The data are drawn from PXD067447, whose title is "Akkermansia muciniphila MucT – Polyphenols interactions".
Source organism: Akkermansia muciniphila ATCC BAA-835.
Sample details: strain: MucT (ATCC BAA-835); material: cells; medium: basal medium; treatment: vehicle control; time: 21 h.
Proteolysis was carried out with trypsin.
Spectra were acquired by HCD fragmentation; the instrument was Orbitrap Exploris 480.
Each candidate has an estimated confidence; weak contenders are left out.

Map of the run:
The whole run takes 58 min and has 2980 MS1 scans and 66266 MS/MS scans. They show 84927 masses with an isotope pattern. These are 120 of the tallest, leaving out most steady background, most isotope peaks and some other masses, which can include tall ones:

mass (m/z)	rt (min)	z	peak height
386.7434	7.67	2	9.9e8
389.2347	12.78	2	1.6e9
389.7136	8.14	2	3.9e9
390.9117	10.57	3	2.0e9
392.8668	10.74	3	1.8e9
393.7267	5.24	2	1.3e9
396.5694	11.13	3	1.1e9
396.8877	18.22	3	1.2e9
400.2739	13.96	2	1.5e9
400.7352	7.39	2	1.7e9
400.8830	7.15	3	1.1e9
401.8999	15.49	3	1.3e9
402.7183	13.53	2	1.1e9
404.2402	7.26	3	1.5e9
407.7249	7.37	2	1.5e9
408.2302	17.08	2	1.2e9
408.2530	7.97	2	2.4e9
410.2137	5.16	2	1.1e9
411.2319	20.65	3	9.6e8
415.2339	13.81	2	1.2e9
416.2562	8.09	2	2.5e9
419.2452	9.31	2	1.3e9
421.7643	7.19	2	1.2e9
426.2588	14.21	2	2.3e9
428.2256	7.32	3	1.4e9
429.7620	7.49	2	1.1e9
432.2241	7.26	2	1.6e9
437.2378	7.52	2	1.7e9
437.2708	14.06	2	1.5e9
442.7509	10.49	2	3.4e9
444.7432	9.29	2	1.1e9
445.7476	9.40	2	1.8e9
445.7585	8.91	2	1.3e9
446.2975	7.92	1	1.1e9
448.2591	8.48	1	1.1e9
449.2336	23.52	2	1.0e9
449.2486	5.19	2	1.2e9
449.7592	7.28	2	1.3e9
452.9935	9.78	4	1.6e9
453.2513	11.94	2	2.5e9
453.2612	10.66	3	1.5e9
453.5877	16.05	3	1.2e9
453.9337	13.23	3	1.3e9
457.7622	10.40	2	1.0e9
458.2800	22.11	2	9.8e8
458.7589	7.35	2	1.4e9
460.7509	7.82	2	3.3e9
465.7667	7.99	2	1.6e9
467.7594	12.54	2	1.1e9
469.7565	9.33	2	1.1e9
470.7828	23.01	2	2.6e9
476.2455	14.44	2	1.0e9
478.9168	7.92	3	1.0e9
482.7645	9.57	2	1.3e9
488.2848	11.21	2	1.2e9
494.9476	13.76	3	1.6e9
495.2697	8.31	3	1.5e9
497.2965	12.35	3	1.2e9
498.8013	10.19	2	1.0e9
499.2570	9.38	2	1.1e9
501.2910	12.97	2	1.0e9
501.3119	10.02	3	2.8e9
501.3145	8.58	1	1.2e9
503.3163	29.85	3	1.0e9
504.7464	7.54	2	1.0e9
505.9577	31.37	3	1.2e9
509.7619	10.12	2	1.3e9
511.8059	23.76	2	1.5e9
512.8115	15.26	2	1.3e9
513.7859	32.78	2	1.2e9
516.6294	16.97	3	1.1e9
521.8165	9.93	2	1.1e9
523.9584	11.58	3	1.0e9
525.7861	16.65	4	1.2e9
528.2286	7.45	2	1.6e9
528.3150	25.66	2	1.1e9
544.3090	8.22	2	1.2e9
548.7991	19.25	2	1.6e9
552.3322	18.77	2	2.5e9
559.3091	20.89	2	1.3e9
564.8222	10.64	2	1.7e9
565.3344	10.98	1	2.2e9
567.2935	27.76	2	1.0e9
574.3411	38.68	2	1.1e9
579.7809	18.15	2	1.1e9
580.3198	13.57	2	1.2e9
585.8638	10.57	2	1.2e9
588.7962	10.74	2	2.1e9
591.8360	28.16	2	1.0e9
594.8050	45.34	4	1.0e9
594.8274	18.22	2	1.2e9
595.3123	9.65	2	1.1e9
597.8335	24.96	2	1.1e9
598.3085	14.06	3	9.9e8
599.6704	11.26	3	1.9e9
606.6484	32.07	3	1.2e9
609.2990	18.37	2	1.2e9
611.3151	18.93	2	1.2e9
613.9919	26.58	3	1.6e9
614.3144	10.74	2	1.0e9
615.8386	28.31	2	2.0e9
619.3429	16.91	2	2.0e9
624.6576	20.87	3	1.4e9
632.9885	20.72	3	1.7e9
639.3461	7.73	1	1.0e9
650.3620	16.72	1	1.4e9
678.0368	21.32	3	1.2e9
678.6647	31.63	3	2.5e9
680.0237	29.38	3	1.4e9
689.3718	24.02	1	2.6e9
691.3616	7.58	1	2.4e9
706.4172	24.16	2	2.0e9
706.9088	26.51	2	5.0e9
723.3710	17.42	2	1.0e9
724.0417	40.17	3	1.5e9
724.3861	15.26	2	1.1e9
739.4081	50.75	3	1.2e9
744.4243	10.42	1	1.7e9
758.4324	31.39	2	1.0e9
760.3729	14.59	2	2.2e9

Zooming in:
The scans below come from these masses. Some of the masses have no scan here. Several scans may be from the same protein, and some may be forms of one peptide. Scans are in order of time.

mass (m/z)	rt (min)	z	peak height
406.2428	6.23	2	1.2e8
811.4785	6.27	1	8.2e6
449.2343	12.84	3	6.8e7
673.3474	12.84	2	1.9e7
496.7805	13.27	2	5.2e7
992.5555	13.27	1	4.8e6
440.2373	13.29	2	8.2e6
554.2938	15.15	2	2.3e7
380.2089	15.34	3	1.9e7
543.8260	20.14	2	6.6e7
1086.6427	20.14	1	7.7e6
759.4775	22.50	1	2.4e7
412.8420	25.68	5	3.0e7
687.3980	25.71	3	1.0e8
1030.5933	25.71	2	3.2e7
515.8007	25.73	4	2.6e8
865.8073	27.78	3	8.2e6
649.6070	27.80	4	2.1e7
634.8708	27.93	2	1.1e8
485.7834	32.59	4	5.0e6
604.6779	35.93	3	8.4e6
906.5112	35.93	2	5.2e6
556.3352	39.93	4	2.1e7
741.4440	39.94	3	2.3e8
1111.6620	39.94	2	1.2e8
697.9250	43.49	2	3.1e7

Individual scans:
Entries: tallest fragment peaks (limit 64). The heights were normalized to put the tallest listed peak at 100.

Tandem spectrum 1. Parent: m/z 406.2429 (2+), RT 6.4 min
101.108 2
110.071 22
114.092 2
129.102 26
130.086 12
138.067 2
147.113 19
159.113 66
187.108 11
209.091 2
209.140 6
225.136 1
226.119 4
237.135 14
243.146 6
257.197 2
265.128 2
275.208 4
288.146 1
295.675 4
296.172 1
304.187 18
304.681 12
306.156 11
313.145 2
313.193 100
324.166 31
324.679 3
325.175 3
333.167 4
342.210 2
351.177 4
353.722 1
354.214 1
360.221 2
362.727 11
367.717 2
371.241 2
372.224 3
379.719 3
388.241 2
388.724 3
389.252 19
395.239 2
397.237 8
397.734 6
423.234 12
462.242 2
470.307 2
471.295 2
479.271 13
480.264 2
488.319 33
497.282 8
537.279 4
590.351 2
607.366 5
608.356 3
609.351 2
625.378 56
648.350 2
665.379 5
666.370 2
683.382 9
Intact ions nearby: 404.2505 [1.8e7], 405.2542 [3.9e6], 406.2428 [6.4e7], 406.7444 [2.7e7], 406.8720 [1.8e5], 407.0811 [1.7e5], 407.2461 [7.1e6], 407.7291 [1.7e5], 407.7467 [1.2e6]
Peak annotations:
imm(K)	101.108
imm(H)	110.071
y1-H2O	129.102
y1-NH3	130.086
y1	147.113
a2	159.113
b2	187.108
int VH-CO	209.140
int VH	237.135
int NK	243.146
y2-H2O	257.197
y2	275.208
a3	296.172
y5-NH3++	304.681
b3-H2O	306.156
y5++	313.193
b3	324.166
b6-NH3++	324.679
int HVN	351.177
y6-NH3++	354.214
y6++	362.727
y3-H2O	371.241
y3-NH3	372.224
y3	389.252
a4	395.239
prec-H2O++	397.237
prec-NH3++	397.734
b4	423.234
y4-H2O	470.307
y4-NH3	471.295
int HVNK	479.271
y4	488.319
b5	537.279
y5-NH3	608.356
y5	625.378
b6-NH3	648.350
b6	665.379
Candidate: SVHVNKK (confidence 99%)

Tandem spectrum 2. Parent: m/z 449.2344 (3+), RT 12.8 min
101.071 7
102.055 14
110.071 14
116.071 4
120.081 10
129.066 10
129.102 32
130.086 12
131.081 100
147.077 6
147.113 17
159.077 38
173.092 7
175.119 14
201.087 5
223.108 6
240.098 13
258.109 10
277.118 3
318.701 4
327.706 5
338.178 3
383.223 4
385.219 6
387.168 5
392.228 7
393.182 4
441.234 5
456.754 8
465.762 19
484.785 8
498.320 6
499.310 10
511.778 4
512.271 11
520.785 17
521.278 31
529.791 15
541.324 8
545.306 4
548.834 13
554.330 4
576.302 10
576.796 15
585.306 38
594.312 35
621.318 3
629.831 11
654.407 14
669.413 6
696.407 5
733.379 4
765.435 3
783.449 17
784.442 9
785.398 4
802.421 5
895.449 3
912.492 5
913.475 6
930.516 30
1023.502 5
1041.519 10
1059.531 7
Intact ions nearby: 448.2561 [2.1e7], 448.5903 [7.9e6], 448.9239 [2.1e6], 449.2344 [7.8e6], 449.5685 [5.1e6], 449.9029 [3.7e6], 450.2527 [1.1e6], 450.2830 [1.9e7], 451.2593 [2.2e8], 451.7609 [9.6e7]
Peak annotations:
imm(Q)	101.071
imm(E)	102.055
imm(H)	110.071
imm(F)	120.081
y1-H2O	129.102
y1-NH3	130.086
a2	131.081
y1	147.113
b2	159.077
int AE-CO	173.092
int AE	201.087
int EQ-H2O	240.098
int EQ	258.109
int FE	277.118
y5-H2O++	318.701
y5++	327.706
y6-H2O++	383.223
y3	385.219
y6++	392.228
y7-H2O++	456.754
y7++	465.762
y8-H2O++	520.785
y8-NH3++	521.278
y8++	529.791
y4	541.324
y9-H2O++	585.306
y9++	594.312
y10-NH3++	621.318
y10++	629.831
y5	654.407
y6-H2O	765.435
y6	783.449
y7	930.516
Candidate: SAEQFEIRTHK (confidence 99%)

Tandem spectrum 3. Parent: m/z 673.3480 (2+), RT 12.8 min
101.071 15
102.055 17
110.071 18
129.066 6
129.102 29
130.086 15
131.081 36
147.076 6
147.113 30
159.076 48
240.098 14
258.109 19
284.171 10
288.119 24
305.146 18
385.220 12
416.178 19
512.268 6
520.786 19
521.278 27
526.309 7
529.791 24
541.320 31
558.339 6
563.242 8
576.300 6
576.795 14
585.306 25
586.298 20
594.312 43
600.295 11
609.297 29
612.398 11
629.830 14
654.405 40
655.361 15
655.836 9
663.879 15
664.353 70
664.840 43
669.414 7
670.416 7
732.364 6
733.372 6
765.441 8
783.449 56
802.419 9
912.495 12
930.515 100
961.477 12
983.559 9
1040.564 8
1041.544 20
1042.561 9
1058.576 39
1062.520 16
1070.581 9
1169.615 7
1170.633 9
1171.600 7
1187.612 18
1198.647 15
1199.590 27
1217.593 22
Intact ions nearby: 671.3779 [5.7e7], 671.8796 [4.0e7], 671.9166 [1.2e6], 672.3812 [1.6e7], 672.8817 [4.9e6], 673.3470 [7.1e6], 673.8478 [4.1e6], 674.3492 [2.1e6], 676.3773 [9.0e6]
The same neutral mass as scan 2, at another charge and at about the same time. The peaks in common include scan 2's y3, y4, y5, y6, y7, y8++, y9++ and y10++.
Peak annotations:
imm(Q)	101.071
imm(E)	102.055
imm(H)	110.071
y1-H2O	129.102
y1-NH3	130.086
a2	131.081
y1	147.113
b2	159.076
int EQ-H2O	240.098
int EQ	258.109
y2	284.171
b3	288.119
y3	385.220
b4	416.178
y8-H2O++	520.786
y8-NH3++	521.278
y8++	529.791
y4	541.320
b5	563.242
y9-H2O++	585.306
y9++	594.312
b10++	600.295
y10++	629.830
y5	654.405
prec-NH3++	664.840
y6-H2O	765.441
y6	783.449
y7	930.515
b8	961.477
y8-H2O	1040.564
y8-NH3	1041.544
y8	1058.576
b9	1062.520
y9-H2O	1169.615
y9	1187.612
b10	1199.590
Candidate: SAEQFEIRTHK (confidence 99%)

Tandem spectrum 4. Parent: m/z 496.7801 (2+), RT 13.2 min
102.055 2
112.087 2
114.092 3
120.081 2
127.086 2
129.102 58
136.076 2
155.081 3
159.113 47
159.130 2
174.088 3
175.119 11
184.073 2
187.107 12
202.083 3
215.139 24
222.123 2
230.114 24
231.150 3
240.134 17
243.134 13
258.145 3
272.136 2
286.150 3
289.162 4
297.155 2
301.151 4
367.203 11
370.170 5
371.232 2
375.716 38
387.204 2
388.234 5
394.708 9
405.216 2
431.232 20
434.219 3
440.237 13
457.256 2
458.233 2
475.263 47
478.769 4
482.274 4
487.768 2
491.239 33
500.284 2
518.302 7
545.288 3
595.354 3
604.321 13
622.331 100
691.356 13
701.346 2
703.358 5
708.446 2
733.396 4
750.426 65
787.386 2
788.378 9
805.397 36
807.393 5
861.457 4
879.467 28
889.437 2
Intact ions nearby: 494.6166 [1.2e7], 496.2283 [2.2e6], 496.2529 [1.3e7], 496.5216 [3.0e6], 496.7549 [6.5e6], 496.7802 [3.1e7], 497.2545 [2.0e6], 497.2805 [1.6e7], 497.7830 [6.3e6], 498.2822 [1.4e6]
Peak annotations:
imm(E)	102.055
imm(R-NH3)	112.087
imm(F)	120.081
y1	175.119
a2	215.139
int EK-H2O	240.134
b2	243.134
int EK	258.145
y2-NH3	272.136
y2	289.162
y6-NH3++	367.203
b3	371.232
y6++	375.716
int EKF-H2O	387.204
y3	388.234
int EKF	405.216
y7-H2O++	431.232
y7++	440.237
y4-H2O	457.256
y4-NH3	458.233
y4	475.263
b4-H2O	500.284
b4	518.302
y5-H2O	604.321
y5	622.331
y6-NH3	733.396
y6	750.426
y7-H2O	861.457
y7	879.467
Candidate: IEKFSVNR (confidence 99%)
Likely also present: SVNSIGMQR (2+), giving b2 187.107, b3 301.151, y3 434.219, y4 491.239, y6 691.356, y7 805.397

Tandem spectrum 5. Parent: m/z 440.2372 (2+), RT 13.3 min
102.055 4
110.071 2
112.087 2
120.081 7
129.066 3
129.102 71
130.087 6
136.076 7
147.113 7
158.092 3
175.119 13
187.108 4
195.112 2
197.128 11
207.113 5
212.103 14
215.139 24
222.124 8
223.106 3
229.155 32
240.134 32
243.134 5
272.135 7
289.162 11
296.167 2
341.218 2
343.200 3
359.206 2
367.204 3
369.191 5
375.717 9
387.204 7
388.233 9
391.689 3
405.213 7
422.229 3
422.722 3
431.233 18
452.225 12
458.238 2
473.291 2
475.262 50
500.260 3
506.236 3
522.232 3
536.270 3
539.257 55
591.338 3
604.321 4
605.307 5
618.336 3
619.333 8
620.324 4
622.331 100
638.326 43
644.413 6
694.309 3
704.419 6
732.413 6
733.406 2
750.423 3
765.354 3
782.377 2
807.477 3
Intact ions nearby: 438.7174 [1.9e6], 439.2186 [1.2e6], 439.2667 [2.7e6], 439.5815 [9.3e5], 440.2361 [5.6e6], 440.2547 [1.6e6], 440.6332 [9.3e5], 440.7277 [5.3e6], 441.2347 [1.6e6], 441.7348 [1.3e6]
Against scan 4, this peptide measures about 113.09 Da lighter. The two peak together, so the shorter may have broken off the longer in the ion source. Shared peaks include scan 4's y1, y2, y3, y4, y5, y6 and y6++. Shifted by that mass: scan 4's b4 to 405.213 (b3 here).
Peak annotations:
a1	102.055
imm(R-NH3)	112.087
imm(F)	120.081
y1-NH3	158.092
y1	175.119
int SV	187.108
b2-H2O	240.134
y2-NH3	272.135
y2	289.162
y6-NH3++	367.204
y6++	375.717
b3-H2O	387.204
y3	388.233
b3	405.213
prec-H2O++	431.233
y4-NH3	458.238
y4	475.262
y5-H2O	604.321
y5-NH3	605.307
y5	622.331
y6-H2O	732.413
y6-NH3	733.406
y6	750.423
Candidate: EKFSVNR (confidence 99%)

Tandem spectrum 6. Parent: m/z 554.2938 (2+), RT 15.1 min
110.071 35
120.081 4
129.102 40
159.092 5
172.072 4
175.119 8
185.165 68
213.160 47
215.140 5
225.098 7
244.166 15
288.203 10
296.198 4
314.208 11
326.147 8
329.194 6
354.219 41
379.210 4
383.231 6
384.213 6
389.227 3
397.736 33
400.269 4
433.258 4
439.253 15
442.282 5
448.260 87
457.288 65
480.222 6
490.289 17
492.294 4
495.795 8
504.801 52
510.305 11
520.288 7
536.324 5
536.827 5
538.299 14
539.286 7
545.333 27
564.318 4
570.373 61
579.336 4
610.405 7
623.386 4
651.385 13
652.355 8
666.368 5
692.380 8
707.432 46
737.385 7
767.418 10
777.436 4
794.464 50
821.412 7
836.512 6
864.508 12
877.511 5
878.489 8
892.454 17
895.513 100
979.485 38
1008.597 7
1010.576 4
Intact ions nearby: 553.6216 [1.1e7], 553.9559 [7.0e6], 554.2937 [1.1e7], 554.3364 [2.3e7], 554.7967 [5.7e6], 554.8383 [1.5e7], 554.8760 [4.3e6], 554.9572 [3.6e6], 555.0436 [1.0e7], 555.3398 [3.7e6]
Peak annotations:
imm(F)	120.081
y1	175.119
y2	288.203
y4	564.318
y5	692.380
y6	821.412
y7	892.454
y8	979.485
Candidate: KSAEQFEIR (confidence 90%)

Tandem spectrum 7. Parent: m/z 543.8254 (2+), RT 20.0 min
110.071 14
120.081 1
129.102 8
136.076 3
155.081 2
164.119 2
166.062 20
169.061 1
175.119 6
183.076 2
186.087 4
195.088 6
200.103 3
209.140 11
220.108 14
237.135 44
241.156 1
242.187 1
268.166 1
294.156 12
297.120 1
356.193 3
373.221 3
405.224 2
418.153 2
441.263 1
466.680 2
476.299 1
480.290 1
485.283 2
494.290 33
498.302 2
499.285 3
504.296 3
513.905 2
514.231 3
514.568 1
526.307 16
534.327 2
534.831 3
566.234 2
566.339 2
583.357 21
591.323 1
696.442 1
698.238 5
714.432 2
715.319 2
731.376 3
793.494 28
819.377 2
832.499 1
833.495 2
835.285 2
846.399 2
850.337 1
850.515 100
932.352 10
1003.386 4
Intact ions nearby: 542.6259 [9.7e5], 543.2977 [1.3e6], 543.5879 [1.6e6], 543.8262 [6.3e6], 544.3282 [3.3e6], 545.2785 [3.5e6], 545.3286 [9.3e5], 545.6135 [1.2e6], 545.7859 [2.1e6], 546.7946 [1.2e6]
Peak annotations:
imm(H)	110.071
int GP	155.081
y1	175.119
int HG	195.088
a2	209.140
b2	237.135
int GPI	268.166
b3	294.156
y3-NH3	356.193
y3	373.221
int HGPI	405.224
a5	476.299
y9-H2O++	485.283
y9++	494.290
b5	504.296
y5	583.357
y6	696.442
b7	714.432
y7	793.494
y8-H2O	832.499
y8-NH3	833.495
y8	850.515
Candidate: VHGPIPLPTR (confidence 99%)

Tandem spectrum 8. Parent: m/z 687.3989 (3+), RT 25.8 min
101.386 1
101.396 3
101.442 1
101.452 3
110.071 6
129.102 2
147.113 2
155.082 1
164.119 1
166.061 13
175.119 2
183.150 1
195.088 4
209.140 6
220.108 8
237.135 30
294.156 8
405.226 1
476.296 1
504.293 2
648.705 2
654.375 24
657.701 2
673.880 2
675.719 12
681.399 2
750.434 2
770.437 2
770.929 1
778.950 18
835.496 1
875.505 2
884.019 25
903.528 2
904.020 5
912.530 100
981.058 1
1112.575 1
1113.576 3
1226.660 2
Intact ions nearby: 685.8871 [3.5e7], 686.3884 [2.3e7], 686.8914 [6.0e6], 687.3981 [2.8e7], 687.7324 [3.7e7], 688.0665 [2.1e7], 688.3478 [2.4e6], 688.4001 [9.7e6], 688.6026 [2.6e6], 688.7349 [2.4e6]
Against scan 7, the neutral mass is about 973.54 Da heavier. Shared peaks include scan 7's b2, b3, b5 and y1. Moved by the same mass, divided by the ion's charge: scan 7's y9++ to 981.058 (y17++ here).
Peak annotations:
imm(H)	110.071
int GP	155.082
y1	175.119
int HG	195.088
a2	209.140
b2	237.135
b3	294.156
int HGPI	405.226
a5	476.296
b5	504.293
y17+++	654.375
y11++	673.880
prec-H2O+++	681.399
y13-NH3++	770.437
y13++	778.950
y14++	835.496
y15-NH3++	875.505
y15++	884.019
y16-H2O++	903.528
y16-NH3++	904.020
b9	912.530
y17++	981.058
Candidate: VHGPIPLPTRIEKFSVNR (confidence 99%)

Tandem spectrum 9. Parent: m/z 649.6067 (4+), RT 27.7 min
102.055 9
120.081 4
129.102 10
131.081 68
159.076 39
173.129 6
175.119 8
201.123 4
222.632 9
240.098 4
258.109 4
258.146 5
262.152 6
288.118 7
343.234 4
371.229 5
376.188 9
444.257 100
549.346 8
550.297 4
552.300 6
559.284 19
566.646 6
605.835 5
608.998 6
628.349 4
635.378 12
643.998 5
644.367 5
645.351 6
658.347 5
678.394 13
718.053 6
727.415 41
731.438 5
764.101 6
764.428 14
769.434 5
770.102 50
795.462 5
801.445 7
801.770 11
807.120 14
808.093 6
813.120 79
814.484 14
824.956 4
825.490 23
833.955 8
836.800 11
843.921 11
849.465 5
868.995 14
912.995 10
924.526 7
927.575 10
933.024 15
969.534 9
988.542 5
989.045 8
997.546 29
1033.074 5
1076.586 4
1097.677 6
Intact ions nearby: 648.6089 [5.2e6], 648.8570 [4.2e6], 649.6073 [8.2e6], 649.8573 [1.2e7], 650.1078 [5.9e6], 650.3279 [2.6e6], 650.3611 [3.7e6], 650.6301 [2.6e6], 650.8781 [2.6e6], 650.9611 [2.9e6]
Peak annotations:
imm(E)	102.055
imm(F)	120.081
a2	131.081
b2	159.076
y1	175.119
y4++	222.632
int EQ-H2O	240.098
int EQ	258.109
b3	288.118
y4	444.257
y5	559.284
b15+++	608.998
y16+++	635.378
prec-NH3++++	645.351
y6	658.347
y17+++	678.394
b18+++	718.053
y18+++	727.415
y19+++	770.102
y20+++	813.120
y21+++	836.800
b15++	912.995
b16++	969.534
b18++	1076.586
Candidate: SAEQFEIRTHKRLLDIVDPTAR (confidence 99%)

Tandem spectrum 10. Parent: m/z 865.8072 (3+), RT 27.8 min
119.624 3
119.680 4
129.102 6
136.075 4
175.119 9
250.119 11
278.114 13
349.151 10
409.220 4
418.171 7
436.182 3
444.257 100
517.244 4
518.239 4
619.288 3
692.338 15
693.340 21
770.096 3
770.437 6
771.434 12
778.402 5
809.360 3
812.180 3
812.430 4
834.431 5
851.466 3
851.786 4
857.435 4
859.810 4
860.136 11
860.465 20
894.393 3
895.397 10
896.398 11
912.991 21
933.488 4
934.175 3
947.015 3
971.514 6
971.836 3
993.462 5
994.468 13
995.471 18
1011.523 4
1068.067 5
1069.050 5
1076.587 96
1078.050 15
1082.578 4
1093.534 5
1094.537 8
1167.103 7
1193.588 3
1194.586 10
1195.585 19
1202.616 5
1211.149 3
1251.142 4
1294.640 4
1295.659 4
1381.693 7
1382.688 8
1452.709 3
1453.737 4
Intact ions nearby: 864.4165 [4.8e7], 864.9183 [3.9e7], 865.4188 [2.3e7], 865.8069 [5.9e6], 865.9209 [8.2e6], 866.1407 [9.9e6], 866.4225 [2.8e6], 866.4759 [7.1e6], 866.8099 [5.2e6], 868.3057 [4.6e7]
Same neutral mass as scan 9, at another charge and at about the same time. Shared peaks include scan 9's b15++, b18++, y1 and y4.
Peak annotations:
y1	175.119
y4	444.257
y7	771.434
prec-H2O+++	859.810
prec-NH3+++	860.136
prec-NH3+++ M+1	860.465
b15++	912.991
b18-NH3++	1068.067
b18++	1076.587
b21++	1211.149
Candidate: SAEQFEIRTHKRLLDIVDPTAR (confidence 60%); else anything else (confidence 40%)
Likely also present: NYASVTVVSDPADYAR (2+), giving b2 278.114, b3 349.151, y3 409.220, b4 436.182, y6 692.338, b8 834.431, y8 894.393, y9 993.462, y11 1193.588

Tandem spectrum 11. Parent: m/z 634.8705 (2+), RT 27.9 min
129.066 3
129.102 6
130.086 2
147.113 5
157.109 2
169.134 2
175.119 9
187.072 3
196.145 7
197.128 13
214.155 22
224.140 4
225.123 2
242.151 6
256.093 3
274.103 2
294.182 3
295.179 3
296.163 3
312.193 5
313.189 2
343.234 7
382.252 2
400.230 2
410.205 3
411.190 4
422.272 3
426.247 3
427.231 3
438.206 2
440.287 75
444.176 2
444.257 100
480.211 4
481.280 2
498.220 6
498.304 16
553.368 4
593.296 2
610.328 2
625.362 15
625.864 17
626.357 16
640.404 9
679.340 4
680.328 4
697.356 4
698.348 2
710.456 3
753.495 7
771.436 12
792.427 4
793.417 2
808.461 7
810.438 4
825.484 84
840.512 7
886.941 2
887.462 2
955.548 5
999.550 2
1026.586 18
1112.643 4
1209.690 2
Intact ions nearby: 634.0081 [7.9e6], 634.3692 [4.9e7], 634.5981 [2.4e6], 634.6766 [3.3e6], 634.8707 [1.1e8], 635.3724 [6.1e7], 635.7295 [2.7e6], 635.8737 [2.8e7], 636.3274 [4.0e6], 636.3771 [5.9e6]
Peak annotations:
y1-H2O	157.109
y1	175.119
y4-H2O	426.247
y4-NH3	427.231
y4	444.257
b4-NH3	481.280
b4	498.304
prec-H2O++	625.864
prec-NH3++	626.357
b6	710.456
y7	771.436
b7-NH3	808.461
b7	825.484
y9	999.550
Candidate: RLLDIVDPTAR (confidence 95%)
Likely also present: QIADSLSIPPVK (2+), giving y1 147.113, b2 242.151, b3 313.189, y3 343.234, y4 440.287, y5 553.368, y6 640.404, y9 955.548, y10 1026.586

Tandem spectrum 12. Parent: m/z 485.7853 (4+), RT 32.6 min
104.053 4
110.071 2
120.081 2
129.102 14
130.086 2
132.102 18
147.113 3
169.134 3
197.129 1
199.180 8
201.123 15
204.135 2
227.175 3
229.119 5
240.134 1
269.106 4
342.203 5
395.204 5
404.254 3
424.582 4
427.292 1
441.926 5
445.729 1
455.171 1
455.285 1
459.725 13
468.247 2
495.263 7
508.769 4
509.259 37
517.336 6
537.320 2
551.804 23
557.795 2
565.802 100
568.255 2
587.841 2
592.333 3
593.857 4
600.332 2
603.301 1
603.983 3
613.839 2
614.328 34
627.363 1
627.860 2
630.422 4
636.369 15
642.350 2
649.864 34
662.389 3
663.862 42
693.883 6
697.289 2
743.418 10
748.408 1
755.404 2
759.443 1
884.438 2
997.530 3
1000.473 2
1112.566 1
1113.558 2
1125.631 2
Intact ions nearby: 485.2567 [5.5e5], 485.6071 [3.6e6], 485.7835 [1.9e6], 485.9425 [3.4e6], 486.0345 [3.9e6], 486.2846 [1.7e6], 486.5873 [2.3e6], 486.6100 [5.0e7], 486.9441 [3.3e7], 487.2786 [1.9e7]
Peak annotations:
y1-H2O	129.102
y1-NH3	130.086
y1	147.113
a2	199.180
b2	227.175
b3	342.203
y11+++	424.582
a4	427.292
b4	455.285
y4	517.336
y9++	537.320
y10++	587.841
y11-H2O++	627.363
y11-NH3++	627.860
y11++	636.369
y12++	693.883
y13++	743.418
Candidate: LLDIVDPTARTIDELKK (confidence 90%)
Likely also present: MHADLEKLLSLGK (3+), giving y2 204.135, b2 269.106, y4 404.254, b4 455.171, b5 568.255, y6 630.422

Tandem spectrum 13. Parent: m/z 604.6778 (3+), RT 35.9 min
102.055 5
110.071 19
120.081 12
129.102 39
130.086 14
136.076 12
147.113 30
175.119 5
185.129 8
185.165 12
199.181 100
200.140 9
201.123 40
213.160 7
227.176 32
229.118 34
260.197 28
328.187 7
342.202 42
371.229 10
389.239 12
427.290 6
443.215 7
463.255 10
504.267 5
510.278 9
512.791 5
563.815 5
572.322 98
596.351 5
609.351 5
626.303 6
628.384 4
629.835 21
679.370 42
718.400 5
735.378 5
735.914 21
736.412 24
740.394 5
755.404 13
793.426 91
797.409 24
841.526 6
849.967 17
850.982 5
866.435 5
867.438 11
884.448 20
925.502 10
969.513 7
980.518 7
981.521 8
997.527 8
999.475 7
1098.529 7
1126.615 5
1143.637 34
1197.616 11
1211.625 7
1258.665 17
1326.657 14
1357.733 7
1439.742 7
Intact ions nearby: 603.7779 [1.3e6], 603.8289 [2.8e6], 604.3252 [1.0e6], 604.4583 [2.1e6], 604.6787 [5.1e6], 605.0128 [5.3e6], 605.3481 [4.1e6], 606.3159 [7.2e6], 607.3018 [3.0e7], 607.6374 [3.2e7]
Relative to scan 12, the neutral mass is about 128.10 Da lighter. The peaks in common include that scan's b2, b3 and y1. Moved by the same mass, divided by the ion's charge: scan 12's y4 to 389.239 (y3 here), y11++ to 572.322 (y10++ here), y12++ to 629.835 (y11++ here), y13++ to 679.370 (y12++ here).
Peak annotations:
imm(E)	102.055
y1-H2O	129.102
y1-NH3	130.086
y1	147.113
int IV-CO	185.165
a2	199.181
int LD-CO	201.123
int IV	213.160
b2	227.176
int LD	229.118
y2	260.197
int DIV	328.187
b3	342.202
y3-H2O	371.229
y3	389.239
int DIVD	443.215
y4	504.267
y10-NH3++	563.815
y10++	572.322
y11++	629.835
y12++	679.370
y6	718.400
y13++	735.914
y13++ M+1	736.412
y14++	793.426
y15++	849.967
y10-NH3	1126.615
y10	1143.637
y11	1258.665
y12	1357.733
Candidate: LLDIVDPTARTIDELK (confidence 99%)

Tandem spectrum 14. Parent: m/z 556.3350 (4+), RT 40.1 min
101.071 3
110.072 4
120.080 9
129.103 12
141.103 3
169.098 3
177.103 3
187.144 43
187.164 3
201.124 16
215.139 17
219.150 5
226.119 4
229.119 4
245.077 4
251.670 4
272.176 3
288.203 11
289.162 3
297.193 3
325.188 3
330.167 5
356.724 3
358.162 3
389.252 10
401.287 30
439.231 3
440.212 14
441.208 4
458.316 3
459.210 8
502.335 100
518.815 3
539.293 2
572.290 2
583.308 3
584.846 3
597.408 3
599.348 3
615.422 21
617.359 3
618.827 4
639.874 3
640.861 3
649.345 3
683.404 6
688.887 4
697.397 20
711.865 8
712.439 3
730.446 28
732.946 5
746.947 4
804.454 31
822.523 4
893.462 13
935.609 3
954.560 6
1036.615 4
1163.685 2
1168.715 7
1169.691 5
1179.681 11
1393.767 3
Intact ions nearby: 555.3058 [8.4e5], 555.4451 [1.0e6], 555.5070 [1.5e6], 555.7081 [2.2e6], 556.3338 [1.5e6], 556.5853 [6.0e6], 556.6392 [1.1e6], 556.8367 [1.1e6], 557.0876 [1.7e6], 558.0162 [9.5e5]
Peak annotations:
int PA-CO	141.103
int PA	169.098
a2	187.144
int ID-CO	201.124
b2	215.139
int PAG	226.119
int ID	229.119
int DE	245.077
y4++	251.670
y2	288.203
int NLP	325.188
b3	330.167
y6-H2O++	356.724
int IDE	358.162
y3	401.287
int PAGVD	440.212
b4	459.210
y4	502.335
y10-H2O++	518.815
b5	572.290
b10++	584.846
y5-H2O	597.408
y5	615.422
b13-NH3++	688.887
b13++	697.397
y6-H2O	712.439
y6	730.446
b14++	746.947
b15++	804.454
y10-H2O	1036.615
b10	1168.715
Candidate: TIDELKKLNLPAGVDITIRI (confidence 99%)

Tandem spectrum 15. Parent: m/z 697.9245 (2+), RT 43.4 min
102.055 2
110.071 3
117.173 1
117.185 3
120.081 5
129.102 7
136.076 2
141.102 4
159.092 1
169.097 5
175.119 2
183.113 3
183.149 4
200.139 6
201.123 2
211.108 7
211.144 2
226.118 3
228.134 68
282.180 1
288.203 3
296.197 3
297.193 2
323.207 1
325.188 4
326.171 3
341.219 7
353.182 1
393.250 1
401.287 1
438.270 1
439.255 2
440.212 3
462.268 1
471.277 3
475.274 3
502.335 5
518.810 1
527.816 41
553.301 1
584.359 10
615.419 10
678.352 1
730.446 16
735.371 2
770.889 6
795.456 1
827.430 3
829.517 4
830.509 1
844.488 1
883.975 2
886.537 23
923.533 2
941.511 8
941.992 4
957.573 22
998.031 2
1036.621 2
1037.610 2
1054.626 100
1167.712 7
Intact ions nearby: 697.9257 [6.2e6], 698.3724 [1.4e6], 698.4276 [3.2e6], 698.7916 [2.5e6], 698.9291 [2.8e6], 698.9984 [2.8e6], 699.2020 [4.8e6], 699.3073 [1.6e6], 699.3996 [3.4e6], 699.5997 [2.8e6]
Compared with scan 14, the neutral mass is about 827.48 Da lighter. The peaks in common include that scan's y2, y3, y4, y5 and y6.
Peak annotations:
int PA-CO	141.102
int PA	169.097
int LP-CO	183.149
a2	200.139
b2-NH3	211.108
int LP	211.144
int PAG	226.118
b2	228.134
int LPA	282.180
y2	288.203
b3-H2O	323.207
int NLP	325.188
b3	341.219
y3	401.287
b4	438.270
int PAGVD	440.212
y4	502.335
y10-H2O++	518.810
y10++	527.816
int PAGVDI	553.301
y11++	584.359
y5	615.419
y6	730.446
y7	829.517
y8	886.537
y9	957.573
y10-H2O	1036.621
y10	1054.626
y11	1167.712
Candidate: LNLPAGVDITIRI (confidence 99%)

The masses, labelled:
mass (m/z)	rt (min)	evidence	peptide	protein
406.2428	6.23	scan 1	SVHVNKK	rpsJ
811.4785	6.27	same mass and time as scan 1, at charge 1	SVHVNKK	rpsJ
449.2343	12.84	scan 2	SAEQFEIRTHK	rpsJ
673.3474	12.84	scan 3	SAEQFEIRTHK	rpsJ
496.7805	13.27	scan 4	IEKFSVNR	rpsJ
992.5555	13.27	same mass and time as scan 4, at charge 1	IEKFSVNR	rpsJ
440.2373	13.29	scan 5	EKFSVNR	rpsJ
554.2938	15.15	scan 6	KSAEQFEIR	rpsJ
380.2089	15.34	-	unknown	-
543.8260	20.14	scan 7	VHGPIPLPTR	rpsJ
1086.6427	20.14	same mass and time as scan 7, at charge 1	VHGPIPLPTR	rpsJ
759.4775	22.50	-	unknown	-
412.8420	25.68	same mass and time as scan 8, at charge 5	VHGPIPLPTRIEKFSVNR	rpsJ
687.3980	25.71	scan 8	VHGPIPLPTRIEKFSVNR	rpsJ
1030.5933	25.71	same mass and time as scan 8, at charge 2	VHGPIPLPTRIEKFSVNR	rpsJ
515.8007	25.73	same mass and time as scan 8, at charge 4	VHGPIPLPTRIEKFSVNR	rpsJ
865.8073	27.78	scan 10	SAEQFEIRTHKRLLDIVDPTAR (uncertain)	rpsJ, if the peptide is right
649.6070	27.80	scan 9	SAEQFEIRTHKRLLDIVDPTAR	rpsJ
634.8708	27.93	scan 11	RLLDIVDPTAR	rpsJ
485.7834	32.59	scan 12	LLDIVDPTARTIDELKK	rpsJ
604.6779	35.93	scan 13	LLDIVDPTARTIDELK	rpsJ
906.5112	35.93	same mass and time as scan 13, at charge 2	LLDIVDPTARTIDELK	rpsJ
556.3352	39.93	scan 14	TIDELKKLNLPAGVDITIRI	rpsJ
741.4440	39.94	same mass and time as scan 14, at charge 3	TIDELKKLNLPAGVDITIRI	rpsJ
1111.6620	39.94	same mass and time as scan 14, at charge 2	TIDELKKLNLPAGVDITIRI	rpsJ
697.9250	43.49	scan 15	LNLPAGVDITIRI	rpsJ

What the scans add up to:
- Scans 1, 2, 3, 4, 5, 6, 7, 8, 9, 11, 12, 13, 14 and 15: 13 peptides of Small ribosomal subunit protein uS10 (rpsJ, B2UMU1). These scans cover residues 36-102 of its 102 residues. Scan 10 may belong here too.